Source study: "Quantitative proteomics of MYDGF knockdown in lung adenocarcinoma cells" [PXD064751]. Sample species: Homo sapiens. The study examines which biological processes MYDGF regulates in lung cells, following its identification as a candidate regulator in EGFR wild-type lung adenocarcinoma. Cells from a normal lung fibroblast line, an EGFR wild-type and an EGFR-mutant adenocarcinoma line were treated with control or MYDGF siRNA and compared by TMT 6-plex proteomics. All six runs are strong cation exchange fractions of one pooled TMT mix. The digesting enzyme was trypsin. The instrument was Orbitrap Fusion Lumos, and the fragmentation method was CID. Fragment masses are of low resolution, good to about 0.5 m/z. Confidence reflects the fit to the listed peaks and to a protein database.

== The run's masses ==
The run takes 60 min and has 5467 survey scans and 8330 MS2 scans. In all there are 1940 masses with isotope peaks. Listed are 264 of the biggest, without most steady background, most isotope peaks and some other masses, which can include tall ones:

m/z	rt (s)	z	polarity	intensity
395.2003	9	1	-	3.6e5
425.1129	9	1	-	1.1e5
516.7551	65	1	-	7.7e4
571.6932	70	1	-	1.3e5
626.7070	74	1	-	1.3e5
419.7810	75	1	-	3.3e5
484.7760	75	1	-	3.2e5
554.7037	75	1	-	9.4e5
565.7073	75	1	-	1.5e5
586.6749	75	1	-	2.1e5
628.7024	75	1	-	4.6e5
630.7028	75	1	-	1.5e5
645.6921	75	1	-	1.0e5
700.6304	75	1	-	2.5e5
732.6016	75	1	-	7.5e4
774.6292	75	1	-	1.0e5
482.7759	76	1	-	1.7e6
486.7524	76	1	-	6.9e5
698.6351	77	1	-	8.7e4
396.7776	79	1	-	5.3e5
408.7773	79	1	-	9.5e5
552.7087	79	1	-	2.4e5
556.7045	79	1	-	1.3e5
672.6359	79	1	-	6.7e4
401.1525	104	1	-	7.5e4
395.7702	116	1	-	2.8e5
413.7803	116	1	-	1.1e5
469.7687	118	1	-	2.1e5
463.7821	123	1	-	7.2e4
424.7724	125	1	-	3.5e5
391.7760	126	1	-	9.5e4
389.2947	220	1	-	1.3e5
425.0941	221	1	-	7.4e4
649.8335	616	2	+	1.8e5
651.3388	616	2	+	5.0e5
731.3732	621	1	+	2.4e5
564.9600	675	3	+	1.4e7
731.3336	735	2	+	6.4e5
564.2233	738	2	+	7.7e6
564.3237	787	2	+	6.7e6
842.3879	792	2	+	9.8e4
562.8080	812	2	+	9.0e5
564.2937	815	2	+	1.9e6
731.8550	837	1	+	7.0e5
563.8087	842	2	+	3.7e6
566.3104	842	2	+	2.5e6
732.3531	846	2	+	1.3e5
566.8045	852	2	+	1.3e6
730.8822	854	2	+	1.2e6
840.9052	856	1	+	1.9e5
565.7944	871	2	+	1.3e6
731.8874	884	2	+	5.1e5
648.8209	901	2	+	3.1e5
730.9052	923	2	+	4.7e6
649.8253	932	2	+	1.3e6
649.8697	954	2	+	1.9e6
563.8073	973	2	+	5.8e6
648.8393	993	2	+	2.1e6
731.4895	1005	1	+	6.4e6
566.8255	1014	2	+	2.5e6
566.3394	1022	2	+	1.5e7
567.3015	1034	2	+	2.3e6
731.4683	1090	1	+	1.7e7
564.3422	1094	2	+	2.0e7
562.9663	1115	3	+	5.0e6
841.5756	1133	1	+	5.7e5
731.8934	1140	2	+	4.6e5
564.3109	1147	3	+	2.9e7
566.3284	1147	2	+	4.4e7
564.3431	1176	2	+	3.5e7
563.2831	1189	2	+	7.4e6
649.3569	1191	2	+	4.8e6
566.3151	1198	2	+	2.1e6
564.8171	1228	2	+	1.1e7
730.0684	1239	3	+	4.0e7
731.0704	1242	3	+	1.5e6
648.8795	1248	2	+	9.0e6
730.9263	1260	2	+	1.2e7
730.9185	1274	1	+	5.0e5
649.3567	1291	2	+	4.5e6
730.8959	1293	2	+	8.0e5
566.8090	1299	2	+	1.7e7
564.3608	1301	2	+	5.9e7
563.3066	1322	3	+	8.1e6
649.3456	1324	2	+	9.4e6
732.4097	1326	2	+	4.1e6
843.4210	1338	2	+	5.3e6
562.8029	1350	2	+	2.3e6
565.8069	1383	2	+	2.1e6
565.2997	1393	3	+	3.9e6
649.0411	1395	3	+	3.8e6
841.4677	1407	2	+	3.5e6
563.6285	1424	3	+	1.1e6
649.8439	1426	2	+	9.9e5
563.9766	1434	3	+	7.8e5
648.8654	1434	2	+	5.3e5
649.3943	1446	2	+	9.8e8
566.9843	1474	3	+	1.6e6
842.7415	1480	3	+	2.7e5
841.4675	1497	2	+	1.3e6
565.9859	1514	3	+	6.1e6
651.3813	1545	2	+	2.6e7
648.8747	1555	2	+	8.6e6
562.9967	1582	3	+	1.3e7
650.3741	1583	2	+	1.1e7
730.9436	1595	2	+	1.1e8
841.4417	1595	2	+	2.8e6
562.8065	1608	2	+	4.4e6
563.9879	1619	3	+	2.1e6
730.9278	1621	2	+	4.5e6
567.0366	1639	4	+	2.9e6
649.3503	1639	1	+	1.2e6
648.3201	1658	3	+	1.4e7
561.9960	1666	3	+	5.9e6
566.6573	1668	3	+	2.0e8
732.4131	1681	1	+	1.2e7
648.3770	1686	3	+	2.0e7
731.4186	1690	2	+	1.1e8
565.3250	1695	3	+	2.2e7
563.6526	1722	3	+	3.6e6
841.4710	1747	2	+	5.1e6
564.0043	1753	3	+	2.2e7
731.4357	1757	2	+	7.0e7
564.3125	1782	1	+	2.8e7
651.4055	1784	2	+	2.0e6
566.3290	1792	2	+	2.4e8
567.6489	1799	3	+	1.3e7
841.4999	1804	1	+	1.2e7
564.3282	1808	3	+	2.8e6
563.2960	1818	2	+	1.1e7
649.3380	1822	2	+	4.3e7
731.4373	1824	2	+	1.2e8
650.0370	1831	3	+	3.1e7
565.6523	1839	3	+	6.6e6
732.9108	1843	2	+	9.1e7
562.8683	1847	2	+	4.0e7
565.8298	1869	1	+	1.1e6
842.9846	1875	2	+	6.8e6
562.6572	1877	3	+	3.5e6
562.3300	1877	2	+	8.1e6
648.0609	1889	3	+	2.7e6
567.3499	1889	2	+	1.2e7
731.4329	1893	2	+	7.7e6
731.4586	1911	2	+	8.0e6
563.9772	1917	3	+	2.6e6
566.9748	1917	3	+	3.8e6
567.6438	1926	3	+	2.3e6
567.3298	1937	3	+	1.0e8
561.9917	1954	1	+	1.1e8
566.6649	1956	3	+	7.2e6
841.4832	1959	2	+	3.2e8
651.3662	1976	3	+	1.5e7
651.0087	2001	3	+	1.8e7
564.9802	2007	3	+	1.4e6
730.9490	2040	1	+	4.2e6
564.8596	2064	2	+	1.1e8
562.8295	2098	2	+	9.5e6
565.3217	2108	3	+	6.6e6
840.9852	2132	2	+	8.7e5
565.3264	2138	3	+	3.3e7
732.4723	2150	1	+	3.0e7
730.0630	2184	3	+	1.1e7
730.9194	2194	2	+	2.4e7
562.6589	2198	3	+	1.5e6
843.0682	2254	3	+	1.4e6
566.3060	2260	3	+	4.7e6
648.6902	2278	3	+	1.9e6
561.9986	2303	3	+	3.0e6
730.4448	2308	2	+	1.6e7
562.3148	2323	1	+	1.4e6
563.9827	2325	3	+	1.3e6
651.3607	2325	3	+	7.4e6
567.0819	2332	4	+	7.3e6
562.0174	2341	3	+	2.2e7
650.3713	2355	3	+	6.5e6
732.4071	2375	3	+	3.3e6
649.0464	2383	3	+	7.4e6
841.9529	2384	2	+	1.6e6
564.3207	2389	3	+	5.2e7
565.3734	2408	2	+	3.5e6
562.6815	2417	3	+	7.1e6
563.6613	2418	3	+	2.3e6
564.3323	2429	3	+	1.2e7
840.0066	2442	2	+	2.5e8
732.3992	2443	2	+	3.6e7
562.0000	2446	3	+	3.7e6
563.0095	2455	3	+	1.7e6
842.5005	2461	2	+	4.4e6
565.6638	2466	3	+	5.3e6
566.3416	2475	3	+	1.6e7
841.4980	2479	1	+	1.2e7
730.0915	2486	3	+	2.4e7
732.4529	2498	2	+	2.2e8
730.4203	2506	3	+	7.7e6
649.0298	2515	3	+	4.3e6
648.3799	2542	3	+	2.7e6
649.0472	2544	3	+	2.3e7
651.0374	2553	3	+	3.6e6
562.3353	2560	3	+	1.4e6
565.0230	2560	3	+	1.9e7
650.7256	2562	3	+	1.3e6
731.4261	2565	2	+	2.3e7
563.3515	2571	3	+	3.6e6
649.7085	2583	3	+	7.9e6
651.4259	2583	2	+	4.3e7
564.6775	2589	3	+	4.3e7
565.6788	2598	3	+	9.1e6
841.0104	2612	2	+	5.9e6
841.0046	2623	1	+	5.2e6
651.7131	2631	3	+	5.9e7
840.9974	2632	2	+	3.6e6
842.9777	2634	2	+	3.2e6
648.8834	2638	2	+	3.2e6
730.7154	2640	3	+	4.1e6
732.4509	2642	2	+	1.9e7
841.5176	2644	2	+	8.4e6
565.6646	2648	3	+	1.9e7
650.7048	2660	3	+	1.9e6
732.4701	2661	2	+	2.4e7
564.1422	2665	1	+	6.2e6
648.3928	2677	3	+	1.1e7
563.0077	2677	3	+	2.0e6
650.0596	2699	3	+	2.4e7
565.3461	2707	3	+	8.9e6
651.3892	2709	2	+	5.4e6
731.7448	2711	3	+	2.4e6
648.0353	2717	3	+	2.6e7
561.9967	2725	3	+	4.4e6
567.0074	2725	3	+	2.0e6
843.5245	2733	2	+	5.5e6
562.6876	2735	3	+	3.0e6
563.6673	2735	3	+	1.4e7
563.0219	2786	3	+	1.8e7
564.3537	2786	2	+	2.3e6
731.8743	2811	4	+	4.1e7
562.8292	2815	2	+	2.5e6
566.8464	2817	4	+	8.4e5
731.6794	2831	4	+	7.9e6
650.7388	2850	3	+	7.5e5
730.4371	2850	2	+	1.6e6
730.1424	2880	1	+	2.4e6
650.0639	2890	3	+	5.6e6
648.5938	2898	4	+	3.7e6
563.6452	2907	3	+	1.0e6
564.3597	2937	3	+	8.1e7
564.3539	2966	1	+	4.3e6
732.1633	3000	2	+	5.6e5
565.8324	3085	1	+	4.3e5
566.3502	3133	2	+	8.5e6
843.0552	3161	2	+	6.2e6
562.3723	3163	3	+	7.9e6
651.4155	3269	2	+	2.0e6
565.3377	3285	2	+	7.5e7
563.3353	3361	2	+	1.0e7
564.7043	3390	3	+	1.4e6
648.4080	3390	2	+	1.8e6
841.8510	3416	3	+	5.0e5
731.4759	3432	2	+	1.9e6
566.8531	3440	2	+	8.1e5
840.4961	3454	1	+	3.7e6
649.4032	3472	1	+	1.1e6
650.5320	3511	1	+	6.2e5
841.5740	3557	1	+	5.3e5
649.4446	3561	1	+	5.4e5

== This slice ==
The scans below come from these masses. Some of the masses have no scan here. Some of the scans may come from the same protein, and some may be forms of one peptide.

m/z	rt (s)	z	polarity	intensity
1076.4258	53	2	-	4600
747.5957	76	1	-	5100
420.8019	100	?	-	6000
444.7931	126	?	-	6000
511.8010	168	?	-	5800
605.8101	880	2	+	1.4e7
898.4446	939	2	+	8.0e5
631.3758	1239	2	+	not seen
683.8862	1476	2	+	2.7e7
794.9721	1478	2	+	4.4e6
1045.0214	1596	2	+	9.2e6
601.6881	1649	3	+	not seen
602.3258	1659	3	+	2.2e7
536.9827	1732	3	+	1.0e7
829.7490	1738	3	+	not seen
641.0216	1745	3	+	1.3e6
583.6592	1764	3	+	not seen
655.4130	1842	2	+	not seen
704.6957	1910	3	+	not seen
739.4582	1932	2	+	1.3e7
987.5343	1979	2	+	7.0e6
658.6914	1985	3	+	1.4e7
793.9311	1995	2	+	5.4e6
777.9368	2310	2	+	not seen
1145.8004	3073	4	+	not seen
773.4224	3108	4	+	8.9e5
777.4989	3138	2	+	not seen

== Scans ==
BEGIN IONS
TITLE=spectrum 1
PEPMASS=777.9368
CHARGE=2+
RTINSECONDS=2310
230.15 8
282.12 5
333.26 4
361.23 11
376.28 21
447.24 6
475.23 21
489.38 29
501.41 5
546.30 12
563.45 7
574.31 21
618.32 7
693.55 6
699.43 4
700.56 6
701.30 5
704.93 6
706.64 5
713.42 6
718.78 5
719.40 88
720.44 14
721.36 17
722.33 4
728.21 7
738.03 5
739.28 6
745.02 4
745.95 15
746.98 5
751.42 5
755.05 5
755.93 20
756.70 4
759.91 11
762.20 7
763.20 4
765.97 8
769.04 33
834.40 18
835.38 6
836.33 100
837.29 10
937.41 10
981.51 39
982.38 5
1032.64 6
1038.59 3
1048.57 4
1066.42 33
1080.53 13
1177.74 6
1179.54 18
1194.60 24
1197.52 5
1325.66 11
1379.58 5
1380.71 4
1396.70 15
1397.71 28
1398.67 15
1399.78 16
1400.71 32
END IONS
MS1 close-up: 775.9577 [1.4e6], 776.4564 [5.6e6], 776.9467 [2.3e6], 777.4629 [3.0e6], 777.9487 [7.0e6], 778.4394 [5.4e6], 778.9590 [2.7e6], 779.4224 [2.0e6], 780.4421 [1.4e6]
Top candidate: (tmt)-MNVFDTELK(tmt), 99%
Source protein: Sarcoplasmic/endoplasmic reticulum calcium ATPase 2 (ATP2A2, P16615)
Fragment matches: {"836.33": "b5", "719.40": "y4", "981.51": "y6", "1066.42": "b7", "769.04": "precursor-H2O++", "489.38": "y2", "1194.60": "y8", "376.28": "y1", "574.31": "b3", "475.23": "b2", "1179.54": "b8", "834.40": "y5", "721.36": "b4", "720.44": "y4 isotope", "1080.53": "y7", "546.30": "a3", "361.23": "b1", "837.29": "b5 isotope", "937.41": "b6", "618.32": "y3", "835.38": "y5 isotope", "447.24": "a2", "982.38": "y6 isotope", "701.30": "y4-H2O", "722.33": "b4 isotope", "1048.57": "b7-H2O", "333.26": "a1"}

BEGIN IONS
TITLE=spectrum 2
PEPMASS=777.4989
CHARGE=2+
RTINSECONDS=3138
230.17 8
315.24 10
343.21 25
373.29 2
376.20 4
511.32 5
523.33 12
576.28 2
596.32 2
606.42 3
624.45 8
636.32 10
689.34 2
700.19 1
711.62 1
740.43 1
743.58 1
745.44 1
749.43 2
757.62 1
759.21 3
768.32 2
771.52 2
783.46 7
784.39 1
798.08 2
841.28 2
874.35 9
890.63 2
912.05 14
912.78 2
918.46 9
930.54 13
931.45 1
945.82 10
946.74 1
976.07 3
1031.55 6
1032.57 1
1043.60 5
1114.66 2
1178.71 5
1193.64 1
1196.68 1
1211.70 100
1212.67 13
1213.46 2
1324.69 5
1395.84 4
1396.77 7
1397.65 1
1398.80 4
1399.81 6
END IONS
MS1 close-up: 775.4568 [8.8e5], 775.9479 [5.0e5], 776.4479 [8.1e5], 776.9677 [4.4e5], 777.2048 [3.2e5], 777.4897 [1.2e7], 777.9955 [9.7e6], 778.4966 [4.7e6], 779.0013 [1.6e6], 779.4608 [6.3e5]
Top candidate: (tmt)-LPAIFFLFK(tmt), 50%; alternatively (tmt)-LPALFFLFK(tmt), 50%
The sequence fits with Ile and with Leu.
Source protein: Probable ATP-dependent RNA helicase DDX60-like (DDX60L, Q5H9U9) (or a close relative)
Fragment matches (top candidate): {"1211.70": "y8", "343.21": "b1", "1212.67": "y8 isotope", "930.54": "y5", "523.33": "y2", "636.32": "y3", "315.24": "a1", "918.46": "b6", "624.45": "b4", "783.46": "y4", "1031.55": "b7", "1043.60": "y6", "511.32": "b3", "1178.71": "b8", "376.20": "y1", "771.52": "b5", "890.63": "a6", "931.45": "y5 isotope", "1032.57": "b7 isotope", "784.39": "y4 isotope"}

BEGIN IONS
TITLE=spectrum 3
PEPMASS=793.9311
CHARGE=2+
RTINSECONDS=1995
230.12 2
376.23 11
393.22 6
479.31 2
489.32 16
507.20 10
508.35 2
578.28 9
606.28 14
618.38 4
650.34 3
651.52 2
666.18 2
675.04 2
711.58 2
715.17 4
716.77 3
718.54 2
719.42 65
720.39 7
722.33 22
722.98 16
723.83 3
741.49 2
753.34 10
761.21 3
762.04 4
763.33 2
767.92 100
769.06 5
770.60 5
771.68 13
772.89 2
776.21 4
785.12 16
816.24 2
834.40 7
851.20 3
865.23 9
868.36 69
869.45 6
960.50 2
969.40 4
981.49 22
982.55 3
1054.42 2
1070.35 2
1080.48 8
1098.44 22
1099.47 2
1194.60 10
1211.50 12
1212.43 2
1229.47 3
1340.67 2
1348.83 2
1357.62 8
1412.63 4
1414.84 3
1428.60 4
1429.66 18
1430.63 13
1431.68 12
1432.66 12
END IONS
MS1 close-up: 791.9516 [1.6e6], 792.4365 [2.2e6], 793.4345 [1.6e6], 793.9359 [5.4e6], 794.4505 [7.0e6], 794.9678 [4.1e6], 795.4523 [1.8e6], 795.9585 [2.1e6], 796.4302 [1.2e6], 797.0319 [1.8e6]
Relative to scan 1, the neutral mass is about 31.99 Da heavier. Recurring here: that scan's y1, y2, y3, y4, y5, y6 and y8. Moved by the same mass: scan 1's b1 to 393.22, b2 to 507.20, b3 to 606.28, b4 to 753.34, b5 to 868.36.
Top candidate: (tmt)-M(diox)NVFDTELK(tmt), 90%
Source protein: Sarcoplasmic/endoplasmic reticulum calcium ATPase 2 (ATP2A2, P16615)
Fragment matches: {"868.36": "b5", "719.42": "y4", "1098.44": "b7", "981.49": "y6", "489.32": "y2", "785.12": "precursor-H2O++", "606.28": "b3", "1211.50": "b8", "376.23": "y1", "753.34": "b4", "1194.60": "y8", "507.20": "b2", "578.28": "a3", "834.40": "y5", "720.39": "y4 isotope", "393.22": "b1", "869.45": "b5 isotope", "618.38": "y3", "969.40": "b6", "982.55": "y6 isotope", "479.31": "a2", "1099.47": "b7 isotope", "508.35": "b2 isotope", "1212.43": "b8 isotope"}

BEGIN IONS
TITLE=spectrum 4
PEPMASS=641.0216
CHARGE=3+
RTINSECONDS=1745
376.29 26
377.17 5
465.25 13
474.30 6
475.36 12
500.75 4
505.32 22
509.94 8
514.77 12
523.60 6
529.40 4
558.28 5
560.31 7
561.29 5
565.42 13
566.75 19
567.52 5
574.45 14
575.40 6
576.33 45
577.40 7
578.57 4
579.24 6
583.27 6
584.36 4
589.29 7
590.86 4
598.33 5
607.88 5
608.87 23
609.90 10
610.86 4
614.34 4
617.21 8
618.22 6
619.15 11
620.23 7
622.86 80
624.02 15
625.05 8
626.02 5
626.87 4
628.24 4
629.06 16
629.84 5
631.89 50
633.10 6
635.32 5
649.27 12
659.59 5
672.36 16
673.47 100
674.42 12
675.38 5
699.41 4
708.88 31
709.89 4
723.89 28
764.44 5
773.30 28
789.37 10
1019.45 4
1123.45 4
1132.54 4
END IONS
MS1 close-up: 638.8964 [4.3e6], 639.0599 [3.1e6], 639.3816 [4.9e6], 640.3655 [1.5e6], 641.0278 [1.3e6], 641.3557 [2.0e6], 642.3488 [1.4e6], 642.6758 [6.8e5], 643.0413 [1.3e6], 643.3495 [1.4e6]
Top candidate: (tmt)-GGSW(diox)IQEINVAEK(tmt), 35%
Source protein: DNA-dependent protein kinase catalytic subunit (PRKDC, P78527), if the peptide is right
Fragment matches: {"673.47": "b10++", "576.33": "y3", "708.88": "b11++", "773.30": "b12++", "376.29": "y1", "505.32": "y2", "566.75": "b8++", "649.27": "b4", "789.37": "y5 or y11++", "577.40": "y3 isotope", "377.17": "y1 isotope", "1019.45": "b7", "1132.54": "b8"}

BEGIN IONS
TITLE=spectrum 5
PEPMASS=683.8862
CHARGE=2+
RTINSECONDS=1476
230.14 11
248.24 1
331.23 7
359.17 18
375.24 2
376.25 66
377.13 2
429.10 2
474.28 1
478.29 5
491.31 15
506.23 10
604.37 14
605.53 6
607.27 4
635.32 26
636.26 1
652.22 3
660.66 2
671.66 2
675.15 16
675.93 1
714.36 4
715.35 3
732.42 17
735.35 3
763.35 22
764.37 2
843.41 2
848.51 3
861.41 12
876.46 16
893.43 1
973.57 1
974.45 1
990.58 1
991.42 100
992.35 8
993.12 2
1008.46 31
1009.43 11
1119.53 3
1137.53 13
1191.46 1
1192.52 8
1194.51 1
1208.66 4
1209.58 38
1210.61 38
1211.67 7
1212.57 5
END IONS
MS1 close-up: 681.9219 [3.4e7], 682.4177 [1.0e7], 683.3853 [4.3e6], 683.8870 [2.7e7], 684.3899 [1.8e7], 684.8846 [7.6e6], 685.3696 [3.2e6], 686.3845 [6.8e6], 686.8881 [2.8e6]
Top candidate: (tmt)-EFEQIDK(tmt), 99%
Source protein: Tyrosine-protein phosphatase non-receptor type 1 (PTPN1, P18031)
Fragment matches: {"991.42": "b6", "376.25": "y1", "1008.46": "y6", "635.32": "b3", "763.35": "b4", "359.17": "b1", "732.42": "y4", "876.46": "b5", "675.15": "precursor-H2O++", "491.31": "y2", "604.37": "y3", "861.41": "y5", "1009.43": "y6 isotope", "506.23": "b2", "992.35": "b6 isotope", "331.23": "a1", "605.53": "y3 isotope", "478.29": "a2", "714.36": "y4-H2O", "607.27": "a3", "848.51": "a5", "735.35": "a4", "843.41": "y5-H2O", "377.13": "y1 isotope", "764.37": "b4 isotope", "636.26": "b3 isotope", "974.45": "b6-NH3"}

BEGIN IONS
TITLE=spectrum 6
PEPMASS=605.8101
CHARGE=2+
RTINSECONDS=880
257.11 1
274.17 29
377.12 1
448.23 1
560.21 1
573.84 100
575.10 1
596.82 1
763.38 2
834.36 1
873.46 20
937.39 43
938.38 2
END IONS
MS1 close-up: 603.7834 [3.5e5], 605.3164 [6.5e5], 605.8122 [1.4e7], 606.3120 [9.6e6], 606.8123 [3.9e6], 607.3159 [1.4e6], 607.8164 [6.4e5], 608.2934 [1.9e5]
Top candidate: (tmt)-M(ox)APGYGDVR, 90%
Source protein: Trafficking protein particle complex subunit 13 (TRAPPC13, A5PLN9)
Fragment matches: {"937.39": "b7", "274.17": "y2", "763.38": "y7", "938.38": "b7 isotope", "448.23": "b2", "257.11": "y2-NH3"}

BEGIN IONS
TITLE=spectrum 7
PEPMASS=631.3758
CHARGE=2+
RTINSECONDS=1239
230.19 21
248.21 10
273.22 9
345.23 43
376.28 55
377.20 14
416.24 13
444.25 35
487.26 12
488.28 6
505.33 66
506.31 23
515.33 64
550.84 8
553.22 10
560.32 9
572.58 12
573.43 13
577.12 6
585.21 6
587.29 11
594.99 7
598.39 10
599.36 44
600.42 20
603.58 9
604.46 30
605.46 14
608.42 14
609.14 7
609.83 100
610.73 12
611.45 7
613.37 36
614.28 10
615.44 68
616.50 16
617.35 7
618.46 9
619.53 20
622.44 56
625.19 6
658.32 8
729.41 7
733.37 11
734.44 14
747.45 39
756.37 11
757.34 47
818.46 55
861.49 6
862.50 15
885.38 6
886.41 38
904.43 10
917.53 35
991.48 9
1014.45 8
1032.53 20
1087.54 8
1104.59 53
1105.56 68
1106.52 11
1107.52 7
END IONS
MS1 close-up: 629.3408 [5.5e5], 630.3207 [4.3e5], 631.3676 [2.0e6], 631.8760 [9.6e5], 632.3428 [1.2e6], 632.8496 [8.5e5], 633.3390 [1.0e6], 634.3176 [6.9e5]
Top candidate: (tmt)-DVAIEEK(tmt), 95%
Source protein: Sperm-associated antigen 5 (SPAG5, Q96R06)
Fragment matches: {"505.33": "y2", "515.33": "b3", "622.44": "precursor-H2O++", "818.46": "y5", "376.28": "y1", "757.34": "b5", "345.23": "b1", "747.45": "y4", "886.41": "b6", "917.53": "y6", "444.25": "b2", "506.31": "y2 isotope", "377.20": "y1 isotope", "416.24": "a2", "487.26": "a3 or y2-H2O", "611.45": "b4-NH3"}

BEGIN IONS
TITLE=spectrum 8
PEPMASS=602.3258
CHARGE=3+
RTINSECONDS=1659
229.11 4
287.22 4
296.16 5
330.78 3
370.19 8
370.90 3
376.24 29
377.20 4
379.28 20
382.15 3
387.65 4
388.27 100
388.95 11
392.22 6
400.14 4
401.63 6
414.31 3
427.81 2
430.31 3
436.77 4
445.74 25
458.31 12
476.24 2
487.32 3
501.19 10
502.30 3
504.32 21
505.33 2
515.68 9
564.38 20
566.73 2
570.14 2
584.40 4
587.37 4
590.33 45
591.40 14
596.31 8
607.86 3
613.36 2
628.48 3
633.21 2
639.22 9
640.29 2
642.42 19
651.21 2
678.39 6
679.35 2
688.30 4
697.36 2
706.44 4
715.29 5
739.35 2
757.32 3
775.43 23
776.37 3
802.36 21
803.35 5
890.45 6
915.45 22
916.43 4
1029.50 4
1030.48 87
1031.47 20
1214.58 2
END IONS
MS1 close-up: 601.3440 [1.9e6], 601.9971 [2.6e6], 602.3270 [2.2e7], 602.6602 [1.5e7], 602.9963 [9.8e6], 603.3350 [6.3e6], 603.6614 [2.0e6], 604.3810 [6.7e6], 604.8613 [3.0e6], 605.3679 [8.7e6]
Top candidate: (tmt)-M(ox)VYYLDPSSQK(tmt), 99%
Source protein: N-alpha-acetyltransferase 15, NatA auxiliary subunit (NAA15, Q9BXJ9)
Fragment matches: {"388.27": "y5++", "1030.48": "b6", "376.24": "y1", "445.74": "y6++", "775.43": "y5", "915.45": "b5", "802.36": "b4", "504.32": "y2", "379.28": "y5-H2O++", "1031.47": "b6 isotope", "564.38": "b7++", "642.42": "b9-H2O++", "458.31": "b5++ or b2-H2O", "515.68": "b6++", "639.22": "b3", "678.39": "y4", "890.45": "y6", "296.16": "y3++", "803.35": "b4 isotope", "916.43": "b5 isotope", "487.32": "y2-NH3", "607.86": "b8++", "776.37": "y5 isotope", "640.29": "b3 isotope", "476.24": "b2", "1214.58": "b8", "505.33": "y2 isotope", "679.35": "y4 isotope"}

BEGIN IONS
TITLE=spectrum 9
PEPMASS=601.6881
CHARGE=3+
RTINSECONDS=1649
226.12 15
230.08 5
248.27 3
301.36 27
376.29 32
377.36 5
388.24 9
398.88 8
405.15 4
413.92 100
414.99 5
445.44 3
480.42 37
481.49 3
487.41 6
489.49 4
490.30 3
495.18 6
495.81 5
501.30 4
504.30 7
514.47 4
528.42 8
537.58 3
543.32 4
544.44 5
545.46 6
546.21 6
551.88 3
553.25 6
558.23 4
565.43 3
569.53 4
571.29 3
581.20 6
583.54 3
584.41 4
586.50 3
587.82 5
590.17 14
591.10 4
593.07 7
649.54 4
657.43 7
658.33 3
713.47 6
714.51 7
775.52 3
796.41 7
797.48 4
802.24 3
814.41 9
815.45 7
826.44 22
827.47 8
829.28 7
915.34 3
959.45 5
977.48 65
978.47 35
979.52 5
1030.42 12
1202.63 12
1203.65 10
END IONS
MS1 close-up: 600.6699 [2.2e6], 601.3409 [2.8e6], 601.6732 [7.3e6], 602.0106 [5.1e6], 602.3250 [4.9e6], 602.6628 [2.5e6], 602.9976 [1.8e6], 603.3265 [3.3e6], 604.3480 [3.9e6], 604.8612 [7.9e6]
Top candidate: (tmt)-QELITYPQPQK(tmt), 99%
Source protein: RNA-binding protein 6 (RBM6, P78332)
Fragment matches: {"413.92": "y5++", "977.48": "b6", "480.42": "b6-H2O++", "978.47": "b6 isotope", "376.29": "y1", "301.36": "y3++", "826.44": "y5", "1202.63": "b8", "814.41": "b5", "827.47": "y5 isotope", "796.41": "b5-H2O", "504.30": "y2", "713.47": "b4", "495.18": "y6++", "377.36": "y1 isotope", "797.48": "b5-H2O isotope"}

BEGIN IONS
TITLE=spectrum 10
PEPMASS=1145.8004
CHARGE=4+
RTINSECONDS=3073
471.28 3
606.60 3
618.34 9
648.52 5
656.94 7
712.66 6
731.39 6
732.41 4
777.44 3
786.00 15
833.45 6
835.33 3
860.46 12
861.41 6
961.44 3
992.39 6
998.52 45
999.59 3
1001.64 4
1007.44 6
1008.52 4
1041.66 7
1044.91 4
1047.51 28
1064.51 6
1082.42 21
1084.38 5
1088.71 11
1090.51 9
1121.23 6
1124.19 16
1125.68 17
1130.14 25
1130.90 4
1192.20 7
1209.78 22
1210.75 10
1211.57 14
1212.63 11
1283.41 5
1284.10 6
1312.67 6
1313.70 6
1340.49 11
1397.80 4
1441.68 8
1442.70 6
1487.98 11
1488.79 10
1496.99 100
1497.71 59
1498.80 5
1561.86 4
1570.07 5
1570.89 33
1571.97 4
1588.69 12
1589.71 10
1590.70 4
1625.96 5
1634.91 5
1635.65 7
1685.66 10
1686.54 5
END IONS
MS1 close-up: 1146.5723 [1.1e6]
Top candidate: (tmt)-QIFLEM(ox)GFTEM(ox)PTDNFIESSFWNFDALFQPQQHPAR, 99%
Source protein: Phenylalanine--tRNA ligase alpha subunit (FARSA, Q9Y285)
Fragment matches: {"1496.99": "y25++", "998.52": "y25+++", "1047.51": "b7-NH3", "1209.78": "y20++", "1124.19": "y28+++", "1211.57": "b8", "860.46": "b5", "1588.69": "b11", "1088.71": "y18++", "1212.63": "b8 isotope", "1340.49": "y22++", "1685.66": "b12 or y28++", "1589.71": "b11 isotope", "618.34": "b3", "1090.51": "y9-H2O or y27+++", "1441.68": "b10", "1635.65": "b25-H2O++", "731.39": "b4", "1064.51": "b7", "1442.70": "b10 isotope", "833.45": "y7", "1312.67": "b9", "1313.70": "b9 isotope", "861.41": "b5 isotope", "1007.44": "b6", "1634.91": "y27++", "1397.80": "y23++", "1001.64": "y16++", "732.41": "b4 isotope", "1008.52": "b6 isotope", "961.44": "y8", "471.28": "b2"}

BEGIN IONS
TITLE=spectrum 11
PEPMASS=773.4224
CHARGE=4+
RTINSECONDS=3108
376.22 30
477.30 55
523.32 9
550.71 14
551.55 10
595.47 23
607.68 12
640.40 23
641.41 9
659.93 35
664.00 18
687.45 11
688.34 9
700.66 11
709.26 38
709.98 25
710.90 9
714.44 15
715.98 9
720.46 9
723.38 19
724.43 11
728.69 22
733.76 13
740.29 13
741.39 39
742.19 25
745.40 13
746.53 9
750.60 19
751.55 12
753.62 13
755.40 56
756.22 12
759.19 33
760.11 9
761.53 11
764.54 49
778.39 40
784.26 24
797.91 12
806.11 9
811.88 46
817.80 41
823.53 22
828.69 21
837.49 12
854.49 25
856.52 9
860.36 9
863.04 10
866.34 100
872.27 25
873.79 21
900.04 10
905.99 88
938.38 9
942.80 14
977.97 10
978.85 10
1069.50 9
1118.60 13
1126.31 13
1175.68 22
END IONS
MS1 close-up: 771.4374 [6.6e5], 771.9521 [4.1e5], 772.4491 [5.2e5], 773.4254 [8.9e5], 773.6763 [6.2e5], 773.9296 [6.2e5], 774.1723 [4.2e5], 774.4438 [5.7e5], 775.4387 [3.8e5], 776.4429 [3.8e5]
Top candidate: (tmt)-GILEYLTVAEVVETM(ox)EDLVTYTK(tmt), 90%
Source protein: Vinculin (VCL, P18206)
Fragment matches: {"477.30": "y2", "741.39": "y4", "709.26": "b11++", "759.19": "b12++", "376.22": "y1", "640.40": "y3", "823.53": "b13++ or y5-NH3", "1175.68": "b19++", "723.38": "y4-H2O or y10++", "1118.60": "b8", "1126.31": "b18++", "837.49": "y12++", "1069.50": "b17++", "641.41": "y3 isotope"}

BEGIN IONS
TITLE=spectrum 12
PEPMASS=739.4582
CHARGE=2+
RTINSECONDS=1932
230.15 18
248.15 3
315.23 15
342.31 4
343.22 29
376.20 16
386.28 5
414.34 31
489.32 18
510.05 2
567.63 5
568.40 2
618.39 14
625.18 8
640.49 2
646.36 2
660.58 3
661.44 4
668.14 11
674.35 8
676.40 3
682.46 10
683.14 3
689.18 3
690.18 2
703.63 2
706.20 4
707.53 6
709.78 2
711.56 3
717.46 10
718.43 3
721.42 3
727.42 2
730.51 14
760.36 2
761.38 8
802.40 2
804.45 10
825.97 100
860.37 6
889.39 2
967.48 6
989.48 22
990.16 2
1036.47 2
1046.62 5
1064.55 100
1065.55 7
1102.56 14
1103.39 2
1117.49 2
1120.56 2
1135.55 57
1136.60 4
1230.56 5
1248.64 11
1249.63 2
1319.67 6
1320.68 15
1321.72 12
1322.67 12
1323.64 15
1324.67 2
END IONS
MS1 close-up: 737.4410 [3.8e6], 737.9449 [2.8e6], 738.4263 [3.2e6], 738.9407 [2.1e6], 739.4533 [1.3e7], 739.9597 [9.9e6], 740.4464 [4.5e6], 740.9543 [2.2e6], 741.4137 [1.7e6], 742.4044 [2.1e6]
Top candidate: (tmt)-IAPYSVEIK(tmt), 99%
Source protein: DNA-dependent protein kinase catalytic subunit (PRKDC, P78527)
Fragment matches: {"1064.55": "y7", "1135.55": "y8", "414.34": "b2", "343.22": "b1", "989.48": "b7", "489.32": "y2", "376.20": "y1", "315.23": "a1", "1102.56": "b8", "618.39": "y3", "730.51": "precursor-H2O++", "717.46": "y4", "804.45": "y5", "761.38": "b5", "674.35": "b4", "1065.55": "y7 isotope", "967.48": "y6", "860.37": "b6", "386.28": "a2", "1046.62": "y7-H2O", "1136.60": "y8 isotope", "718.43": "y4 isotope", "646.36": "a4", "1103.39": "b8 isotope"}

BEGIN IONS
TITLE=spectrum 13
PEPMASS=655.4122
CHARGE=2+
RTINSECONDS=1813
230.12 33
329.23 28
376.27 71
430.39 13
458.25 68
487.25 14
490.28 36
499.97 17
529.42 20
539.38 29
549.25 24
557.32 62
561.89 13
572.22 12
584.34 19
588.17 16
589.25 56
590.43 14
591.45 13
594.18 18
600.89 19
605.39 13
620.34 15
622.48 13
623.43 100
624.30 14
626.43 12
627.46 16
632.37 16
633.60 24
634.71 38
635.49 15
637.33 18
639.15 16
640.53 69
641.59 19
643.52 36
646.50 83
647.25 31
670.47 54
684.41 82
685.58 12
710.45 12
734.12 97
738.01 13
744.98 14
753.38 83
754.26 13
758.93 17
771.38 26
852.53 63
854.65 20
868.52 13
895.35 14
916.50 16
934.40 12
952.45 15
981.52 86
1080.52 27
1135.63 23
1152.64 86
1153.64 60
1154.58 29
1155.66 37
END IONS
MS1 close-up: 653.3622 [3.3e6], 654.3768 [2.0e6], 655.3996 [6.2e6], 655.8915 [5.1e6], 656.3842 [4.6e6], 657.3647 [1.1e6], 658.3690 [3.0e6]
Top candidate: (tmt)-VEVLTYK(tmt), 99%
Source protein: Sorting nexin-7 (SNX7, Q9UNH6)
Fragment matches: {"981.52": "y6", "646.50": "precursor-H2O++", "753.38": "y4", "376.27": "y1", "640.53": "y3", "458.25": "b2", "852.53": "y5", "557.32": "b3", "670.47": "b4", "539.38": "y2 or b3-H2O", "329.23": "b1", "771.38": "b5", "529.42": "a3", "641.59": "y3 isotope", "916.50": "b6-H2O", "754.26": "y4 isotope", "430.39": "a2", "934.40": "b6"}

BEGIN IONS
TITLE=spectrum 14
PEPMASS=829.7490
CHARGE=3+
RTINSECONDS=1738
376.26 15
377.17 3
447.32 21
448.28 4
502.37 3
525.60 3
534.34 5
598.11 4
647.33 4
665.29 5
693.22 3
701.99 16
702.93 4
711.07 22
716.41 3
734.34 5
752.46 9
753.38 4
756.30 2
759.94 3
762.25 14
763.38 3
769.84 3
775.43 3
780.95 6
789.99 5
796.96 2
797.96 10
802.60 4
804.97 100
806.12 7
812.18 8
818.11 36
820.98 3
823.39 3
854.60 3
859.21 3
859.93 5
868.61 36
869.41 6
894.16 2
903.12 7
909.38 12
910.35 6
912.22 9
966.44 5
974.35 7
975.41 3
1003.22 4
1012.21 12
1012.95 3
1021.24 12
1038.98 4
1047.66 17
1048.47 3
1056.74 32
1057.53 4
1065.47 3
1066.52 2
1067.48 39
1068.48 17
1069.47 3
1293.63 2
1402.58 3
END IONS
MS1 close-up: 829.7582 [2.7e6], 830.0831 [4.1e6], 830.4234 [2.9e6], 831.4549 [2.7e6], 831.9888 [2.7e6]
Top candidate: (tmt)-M(ox)ASNIFGTPEENQASW(diox)AK(tmt), 90%
Source protein: Jupiter microtubule associated homolog 1 (JPT1, Q9UK76)
Fragment matches: {"1067.48": "b8", "868.61": "b14++", "1056.74": "b17++", "711.07": "y10++", "447.32": "y2", "1068.48": "b8 isotope", "1047.66": "b17-H2O++ or y17-NH3++", "701.99": "y10-H2O++", "376.26": "y1", "762.25": "b5", "909.38": "b6", "1012.21": "b16-H2O++ or y16-NH3++", "1021.24": "b16++", "912.22": "b15++", "752.46": "y4", "910.35": "b6 isotope", "789.99": "y12++", "665.29": "y3", "966.44": "b7", "753.38": "y4 isotope", "763.38": "b5 isotope", "823.39": "y5", "1065.47": "y7", "1293.63": "b10"}

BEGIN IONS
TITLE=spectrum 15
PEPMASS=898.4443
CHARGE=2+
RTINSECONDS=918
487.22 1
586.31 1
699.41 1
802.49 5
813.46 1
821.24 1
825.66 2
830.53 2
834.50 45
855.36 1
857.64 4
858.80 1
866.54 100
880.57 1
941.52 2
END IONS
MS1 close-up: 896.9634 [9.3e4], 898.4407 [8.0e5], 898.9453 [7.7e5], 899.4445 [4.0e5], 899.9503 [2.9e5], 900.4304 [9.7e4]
Top candidate: (tmt)-AGEVINQPM(diox)MM(ox)AAR, 15%; alternatively (tmt)-AGEVINQPM(diox)M(ox)MAAR, 10%; alternatively (tmt)-AGEVINQPMM(diox)M(ox)AAR, 10%
Localization is not certain.
Source protein: Vinculin (VCL, P18206), if the peptide is right
Fragment matches (top candidate): {"941.52": "b7", "699.41": "b5", "487.22": "b3", "813.46": "b6", "586.31": "b4"}

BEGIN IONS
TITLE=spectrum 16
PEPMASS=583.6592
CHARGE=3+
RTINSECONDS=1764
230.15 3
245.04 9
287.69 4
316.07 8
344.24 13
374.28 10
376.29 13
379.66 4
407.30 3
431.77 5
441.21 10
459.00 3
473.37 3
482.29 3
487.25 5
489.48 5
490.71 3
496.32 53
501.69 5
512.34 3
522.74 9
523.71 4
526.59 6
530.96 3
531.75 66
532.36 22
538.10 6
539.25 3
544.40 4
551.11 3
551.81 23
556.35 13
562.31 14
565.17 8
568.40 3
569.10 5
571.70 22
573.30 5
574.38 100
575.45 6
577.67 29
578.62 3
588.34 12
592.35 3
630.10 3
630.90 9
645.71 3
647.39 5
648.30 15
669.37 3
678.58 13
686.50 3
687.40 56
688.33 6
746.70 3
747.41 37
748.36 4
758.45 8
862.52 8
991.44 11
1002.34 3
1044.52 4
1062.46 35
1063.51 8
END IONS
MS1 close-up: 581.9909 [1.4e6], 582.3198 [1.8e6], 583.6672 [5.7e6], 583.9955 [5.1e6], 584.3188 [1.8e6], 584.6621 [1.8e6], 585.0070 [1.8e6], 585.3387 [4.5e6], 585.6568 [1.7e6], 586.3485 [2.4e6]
Top candidate: (tmt)-M(ox)TGLVDEAIDT(-h2o)K(tmt), 85%
Source protein: Vinculin (VCL, P18206)
Fragment matches: {"574.38": "y3", "531.75": "b8++", "687.40": "y4", "496.32": "b7++", "747.41": "b5", "1062.46": "b8", "577.67": "precursor-H2O+++", "648.30": "b4", "376.29": "y1", "556.35": "y3-H2O", "344.24": "y4++", "678.58": "b11-H2O++ or y11-NH3++", "588.34": "b9++", "991.44": "b7", "374.28": "b5++", "441.21": "y2-H2O", "522.74": "b8-H2O++", "1063.51": "b8 isotope", "862.52": "b6", "758.45": "y5", "688.33": "y4 isotope", "575.45": "y3 isotope", "431.77": "b6++", "487.25": "b7-H2O++", "501.69": "y7++", "748.36": "b5 isotope", "1044.52": "b8-H2O", "287.69": "y3++", "669.37": "y4-H2O", "230.15": "y2++"}

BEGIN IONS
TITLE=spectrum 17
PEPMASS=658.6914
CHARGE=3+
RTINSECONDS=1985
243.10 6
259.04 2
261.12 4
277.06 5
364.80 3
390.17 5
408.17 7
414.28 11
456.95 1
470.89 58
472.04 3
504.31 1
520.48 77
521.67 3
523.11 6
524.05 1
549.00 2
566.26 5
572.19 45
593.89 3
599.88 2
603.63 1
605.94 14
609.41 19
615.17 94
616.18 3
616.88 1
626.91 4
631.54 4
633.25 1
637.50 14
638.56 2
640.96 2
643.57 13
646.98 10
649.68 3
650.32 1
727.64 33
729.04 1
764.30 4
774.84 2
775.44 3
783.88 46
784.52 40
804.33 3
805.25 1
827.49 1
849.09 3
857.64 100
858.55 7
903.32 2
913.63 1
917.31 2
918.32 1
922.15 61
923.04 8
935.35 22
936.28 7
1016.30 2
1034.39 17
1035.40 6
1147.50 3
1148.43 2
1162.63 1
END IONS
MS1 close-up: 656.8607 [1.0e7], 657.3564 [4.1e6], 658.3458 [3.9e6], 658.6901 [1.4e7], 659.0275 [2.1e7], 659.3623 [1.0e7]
Top candidate: (tmt)-RVNEVIVGNDQLM(ox)EI, 99%
Source protein: Translation initiation factor eIF2B subunit gamma (EIF2B3, Q9NR50)
Fragment matches: {"857.64": "b13++", "520.48": "b7++", "922.15": "b14++", "470.89": "b6++", "783.88": "b12++", "727.64": "b11++", "935.35": "y8", "1034.39": "y9", "605.94": "b9++", "414.28": "b5++", "936.28": "y8 isotope", "408.17": "y3", "1035.40": "y9 isotope", "390.17": "y3-H2O", "764.30": "y6", "261.12": "y2", "364.80": "b4++", "1147.50": "y10", "549.00": "b8++", "1148.43": "y10 isotope"}

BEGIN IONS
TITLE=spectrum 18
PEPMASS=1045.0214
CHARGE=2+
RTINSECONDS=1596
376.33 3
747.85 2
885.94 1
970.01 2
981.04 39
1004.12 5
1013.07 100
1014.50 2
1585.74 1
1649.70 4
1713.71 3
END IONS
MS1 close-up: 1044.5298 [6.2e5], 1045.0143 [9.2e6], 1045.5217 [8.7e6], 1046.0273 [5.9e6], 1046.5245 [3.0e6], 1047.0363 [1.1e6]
Top candidate: (ac)-M(ox)EM(ox)EK(tmt)EFEQIDK(tmt), 90%
Source protein: Tyrosine-protein phosphatase non-receptor type 1 (PTPN1, P18031)
Fragment matches: {"376.33": "y1", "1713.71": "b11"}

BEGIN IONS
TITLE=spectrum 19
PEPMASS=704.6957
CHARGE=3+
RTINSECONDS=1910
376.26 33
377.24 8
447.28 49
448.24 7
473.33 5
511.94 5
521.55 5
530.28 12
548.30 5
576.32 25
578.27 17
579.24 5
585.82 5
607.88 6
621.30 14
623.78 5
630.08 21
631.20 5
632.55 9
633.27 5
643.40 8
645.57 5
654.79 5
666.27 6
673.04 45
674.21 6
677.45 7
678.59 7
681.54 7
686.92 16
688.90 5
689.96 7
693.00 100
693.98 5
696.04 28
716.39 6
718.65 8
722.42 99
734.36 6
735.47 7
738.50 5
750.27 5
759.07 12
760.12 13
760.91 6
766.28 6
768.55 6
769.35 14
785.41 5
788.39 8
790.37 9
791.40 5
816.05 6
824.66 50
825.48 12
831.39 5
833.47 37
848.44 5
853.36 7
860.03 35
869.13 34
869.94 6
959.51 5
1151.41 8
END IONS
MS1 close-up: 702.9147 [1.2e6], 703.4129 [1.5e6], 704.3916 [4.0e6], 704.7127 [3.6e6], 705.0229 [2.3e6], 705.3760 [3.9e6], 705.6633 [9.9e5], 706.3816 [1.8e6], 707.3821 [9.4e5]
Top candidate: (tmt)-M(diox)SGGWELELNGTEAK(tmt), 45%; alternatively (tmt)-MSGGW(diox)ELELNGTEAK(tmt), 40%
Localization is not certain.
Source protein: Complement component 1 Q subcomponent-binding protein, mitochondrial (C1QBP, Q07021)
Fragment matches (top candidate): {"824.66": "b13-H2O++", "447.28": "y2", "833.47": "b13++", "860.03": "b14-H2O++ or y14++", "869.13": "b14++", "376.26": "y1", "576.32": "y3 or b8++", "769.35": "b12++", "760.12": "y11++ or b12-H2O++", "632.55": "b9++", "788.39": "y12++", "1151.41": "b8", "377.24": "y1 isotope", "448.24": "y2 isotope", "677.45": "y4", "689.96": "b10++", "716.39": "y5-H2O", "734.36": "y5", "848.44": "y6", "831.39": "y6-NH3"}

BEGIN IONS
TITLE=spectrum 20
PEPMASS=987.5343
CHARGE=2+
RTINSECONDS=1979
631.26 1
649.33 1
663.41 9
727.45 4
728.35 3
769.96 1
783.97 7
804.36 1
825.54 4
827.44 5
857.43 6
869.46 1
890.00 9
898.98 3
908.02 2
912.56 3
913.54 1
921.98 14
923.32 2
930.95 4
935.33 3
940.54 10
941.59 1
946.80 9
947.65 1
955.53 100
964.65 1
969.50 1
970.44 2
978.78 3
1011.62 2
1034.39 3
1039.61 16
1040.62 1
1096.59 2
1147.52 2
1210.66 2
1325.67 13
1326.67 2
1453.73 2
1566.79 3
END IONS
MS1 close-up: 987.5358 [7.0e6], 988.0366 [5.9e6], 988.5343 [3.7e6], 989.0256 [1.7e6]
The same neutral mass as scan 17, in a different charge state and at about the same time. Recurring here: that scan's b11++, b12++, b13++, b14++, y8 and y9.
Top candidate: (tmt)-RVNEVIVGNDQLM(ox)EI, 99%
Source protein: Translation initiation factor eIF2B subunit gamma (EIF2B3, Q9NR50)
Fragment matches: {"1039.61": "b7", "921.98": "b14++", "1325.67": "b10", "940.54": "b6", "663.41": "b10++", "783.97": "b12++", "857.43": "b13++", "827.44": "b5", "727.45": "b11++", "912.56": "a6", "1034.39": "y9", "728.35": "b4", "1566.79": "b12", "935.33": "y8", "1453.73": "b11", "1210.66": "b9", "1011.62": "a7", "1096.59": "b8", "1326.67": "b10 isotope", "941.59": "b6 isotope", "1040.62": "b7 isotope"}

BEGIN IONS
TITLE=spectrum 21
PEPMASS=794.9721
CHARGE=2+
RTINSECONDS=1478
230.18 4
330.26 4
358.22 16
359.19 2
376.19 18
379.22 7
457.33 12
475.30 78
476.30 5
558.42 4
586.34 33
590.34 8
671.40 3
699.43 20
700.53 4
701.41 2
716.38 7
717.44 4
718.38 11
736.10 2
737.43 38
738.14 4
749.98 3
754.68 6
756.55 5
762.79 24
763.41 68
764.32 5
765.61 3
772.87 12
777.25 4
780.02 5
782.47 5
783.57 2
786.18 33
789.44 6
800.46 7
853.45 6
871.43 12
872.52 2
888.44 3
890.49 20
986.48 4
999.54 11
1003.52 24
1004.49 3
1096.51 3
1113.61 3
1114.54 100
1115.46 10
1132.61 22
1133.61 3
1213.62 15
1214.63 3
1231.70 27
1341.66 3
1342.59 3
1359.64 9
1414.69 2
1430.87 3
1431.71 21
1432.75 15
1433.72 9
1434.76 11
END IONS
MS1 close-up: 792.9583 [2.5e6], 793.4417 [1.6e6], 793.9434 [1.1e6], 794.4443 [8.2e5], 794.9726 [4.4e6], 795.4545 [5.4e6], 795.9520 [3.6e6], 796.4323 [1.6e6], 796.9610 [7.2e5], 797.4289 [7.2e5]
Top candidate: (tmt)-QVELTAQDVK(tmt), 99%
Source protein: Nitric oxide-associated protein 1 (NOA1, Q8NC60)
Fragment matches: {"1114.54": "b8", "475.30": "y2", "786.18": "precursor-H2O++", "586.34": "b3", "1231.70": "y9", "1003.52": "y7", "1132.61": "y8", "699.43": "b4", "890.49": "y6", "376.19": "y1", "358.22": "b1", "1213.62": "b9", "871.43": "b6", "457.33": "b2 or y2-H2O", "999.54": "b7", "718.38": "y4", "1115.46": "b8 isotope", "590.34": "y3", "800.46": "b5", "853.45": "b6-H2O", "789.44": "y5", "782.47": "b5-H2O", "476.30": "y2 isotope", "330.26": "a1", "986.48": "y7-NH3", "700.53": "b4 isotope", "671.40": "a4", "1133.61": "y8 isotope", "1004.49": "y7 isotope", "1096.51": "b8-H2O", "783.57": "b5-H2O isotope"}

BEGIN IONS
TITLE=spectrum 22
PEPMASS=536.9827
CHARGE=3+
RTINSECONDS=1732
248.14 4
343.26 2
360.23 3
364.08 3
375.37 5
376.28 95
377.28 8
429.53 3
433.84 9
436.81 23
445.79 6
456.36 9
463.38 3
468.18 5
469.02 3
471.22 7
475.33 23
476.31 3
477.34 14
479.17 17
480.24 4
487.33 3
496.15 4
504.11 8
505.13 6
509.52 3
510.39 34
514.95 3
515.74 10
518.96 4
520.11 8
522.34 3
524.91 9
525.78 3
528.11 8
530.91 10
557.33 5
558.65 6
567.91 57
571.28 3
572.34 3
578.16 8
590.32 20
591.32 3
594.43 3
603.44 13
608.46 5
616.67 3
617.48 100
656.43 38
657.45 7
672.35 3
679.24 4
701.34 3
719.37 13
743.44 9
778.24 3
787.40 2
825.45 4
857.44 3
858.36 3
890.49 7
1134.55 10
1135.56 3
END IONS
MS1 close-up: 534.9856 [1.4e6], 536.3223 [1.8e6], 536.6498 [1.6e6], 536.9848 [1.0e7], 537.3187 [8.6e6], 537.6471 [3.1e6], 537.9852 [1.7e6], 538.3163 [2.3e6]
Top candidate: (tmt)-IITVSM(ox)EDVK(tmt), 99%
Source protein: RNA cytosine C(5)-methyltransferase NSUN2 (NSUN2, Q08J23)
Fragment matches: {"617.48": "b9++", "376.28": "y1", "567.91": "b8++", "656.43": "b4", "510.39": "b7++", "475.33": "y2", "436.81": "b6-H2O++", "590.32": "y3", "477.34": "y6++", "719.37": "y4", "1134.55": "b8", "530.91": "precursor-H2O+++", "743.44": "b5", "456.36": "b2", "433.84": "y5++", "377.28": "y1 isotope", "657.45": "b4 isotope", "890.49": "b6", "445.79": "b6++", "557.33": "b3", "476.31": "y2 isotope", "701.34": "y4-H2O", "591.32": "y3 isotope", "360.23": "y4++", "343.26": "b1"}

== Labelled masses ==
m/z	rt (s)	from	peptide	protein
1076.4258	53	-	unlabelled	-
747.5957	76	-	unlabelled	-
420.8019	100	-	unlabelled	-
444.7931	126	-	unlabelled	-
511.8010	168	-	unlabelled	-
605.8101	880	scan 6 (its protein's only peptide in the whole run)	(tmt)-M(ox)APGYGDVR	TRAPPC13 (rests on one peptide)
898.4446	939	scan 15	(tmt)-AGEVINQPM(diox)MM(ox)AAR (only a guess)	VCL, if the peptide is right
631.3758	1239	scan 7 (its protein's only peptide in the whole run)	(tmt)-DVAIEEK(tmt)	SPAG5 (rests on one peptide)
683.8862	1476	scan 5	(tmt)-EFEQIDK(tmt)	PTPN1
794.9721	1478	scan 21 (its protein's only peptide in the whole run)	(tmt)-QVELTAQDVK(tmt)	NOA1 (rests on one peptide)
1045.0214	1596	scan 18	(ac)-M(ox)EM(ox)EK(tmt)EFEQIDK(tmt)	PTPN1
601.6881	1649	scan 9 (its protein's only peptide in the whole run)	(tmt)-QELITYPQPQK(tmt)	RBM6 (rests on one peptide)
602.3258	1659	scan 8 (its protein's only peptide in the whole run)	(tmt)-M(ox)VYYLDPSSQK(tmt)	NAA15 (rests on one peptide)
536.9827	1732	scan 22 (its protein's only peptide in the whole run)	(tmt)-IITVSM(ox)EDVK(tmt)	NSUN2 (rests on one peptide)
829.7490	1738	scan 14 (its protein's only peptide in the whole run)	(tmt)-M(ox)ASNIFGTPEENQASW(diox)AK(tmt)	JPT1 (rests on one peptide)
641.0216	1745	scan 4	(tmt)-GGSW(diox)IQEINVAEK(tmt) (only a guess)	PRKDC, if the peptide is right
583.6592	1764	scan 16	(tmt)-M(ox)TGLVDEAIDT(-h2o)K(tmt)	VCL
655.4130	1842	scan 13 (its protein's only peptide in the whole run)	(tmt)-VEVLTYK(tmt)	SNX7 (rests on one peptide)
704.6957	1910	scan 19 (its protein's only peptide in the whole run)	(tmt)-M(diox)SGGWELELNGTEAK(tmt) (site uncertain)	C1QBP (rests on one peptide)
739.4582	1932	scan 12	(tmt)-IAPYSVEIK(tmt)	PRKDC
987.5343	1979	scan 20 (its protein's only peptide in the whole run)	(tmt)-RVNEVIVGNDQLM(ox)EI	EIF2B3 (rests on one peptide)
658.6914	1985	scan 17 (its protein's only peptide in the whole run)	(tmt)-RVNEVIVGNDQLM(ox)EI	EIF2B3 (rests on one peptide)
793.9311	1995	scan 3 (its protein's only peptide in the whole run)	(tmt)-M(diox)NVFDTELK(tmt)	ATP2A2 (rests on one peptide)
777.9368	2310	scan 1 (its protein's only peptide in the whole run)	(tmt)-MNVFDTELK(tmt)	ATP2A2 (rests on one peptide)
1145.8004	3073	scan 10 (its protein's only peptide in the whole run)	(tmt)-QIFLEM(ox)GFTEM(ox)PTDNFIESSFWNFDALFQPQQHPAR	FARSA (rests on one peptide)
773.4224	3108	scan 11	(tmt)-GILEYLTVAEVVETM(ox)EDLVTYTK(tmt)	VCL
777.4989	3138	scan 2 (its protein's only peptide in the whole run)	(tmt)-LPAIFFLFK(tmt) (I or L uncertain)	DDX60L (or a close relative) (rests on one peptide)

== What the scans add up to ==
- Scans 5 and 18: 2 peptides of Tyrosine-protein phosphatase non-receptor type 1 (PTPN1, P18031). These scans cover residues 1-12 of its 435 residues.
- Scans 11 and 16: 2 peptides of Vinculin (VCL, P18206). These scans cover residues 140-162 and 709-720 of its 1134 residues. Scan 15 may belong here too.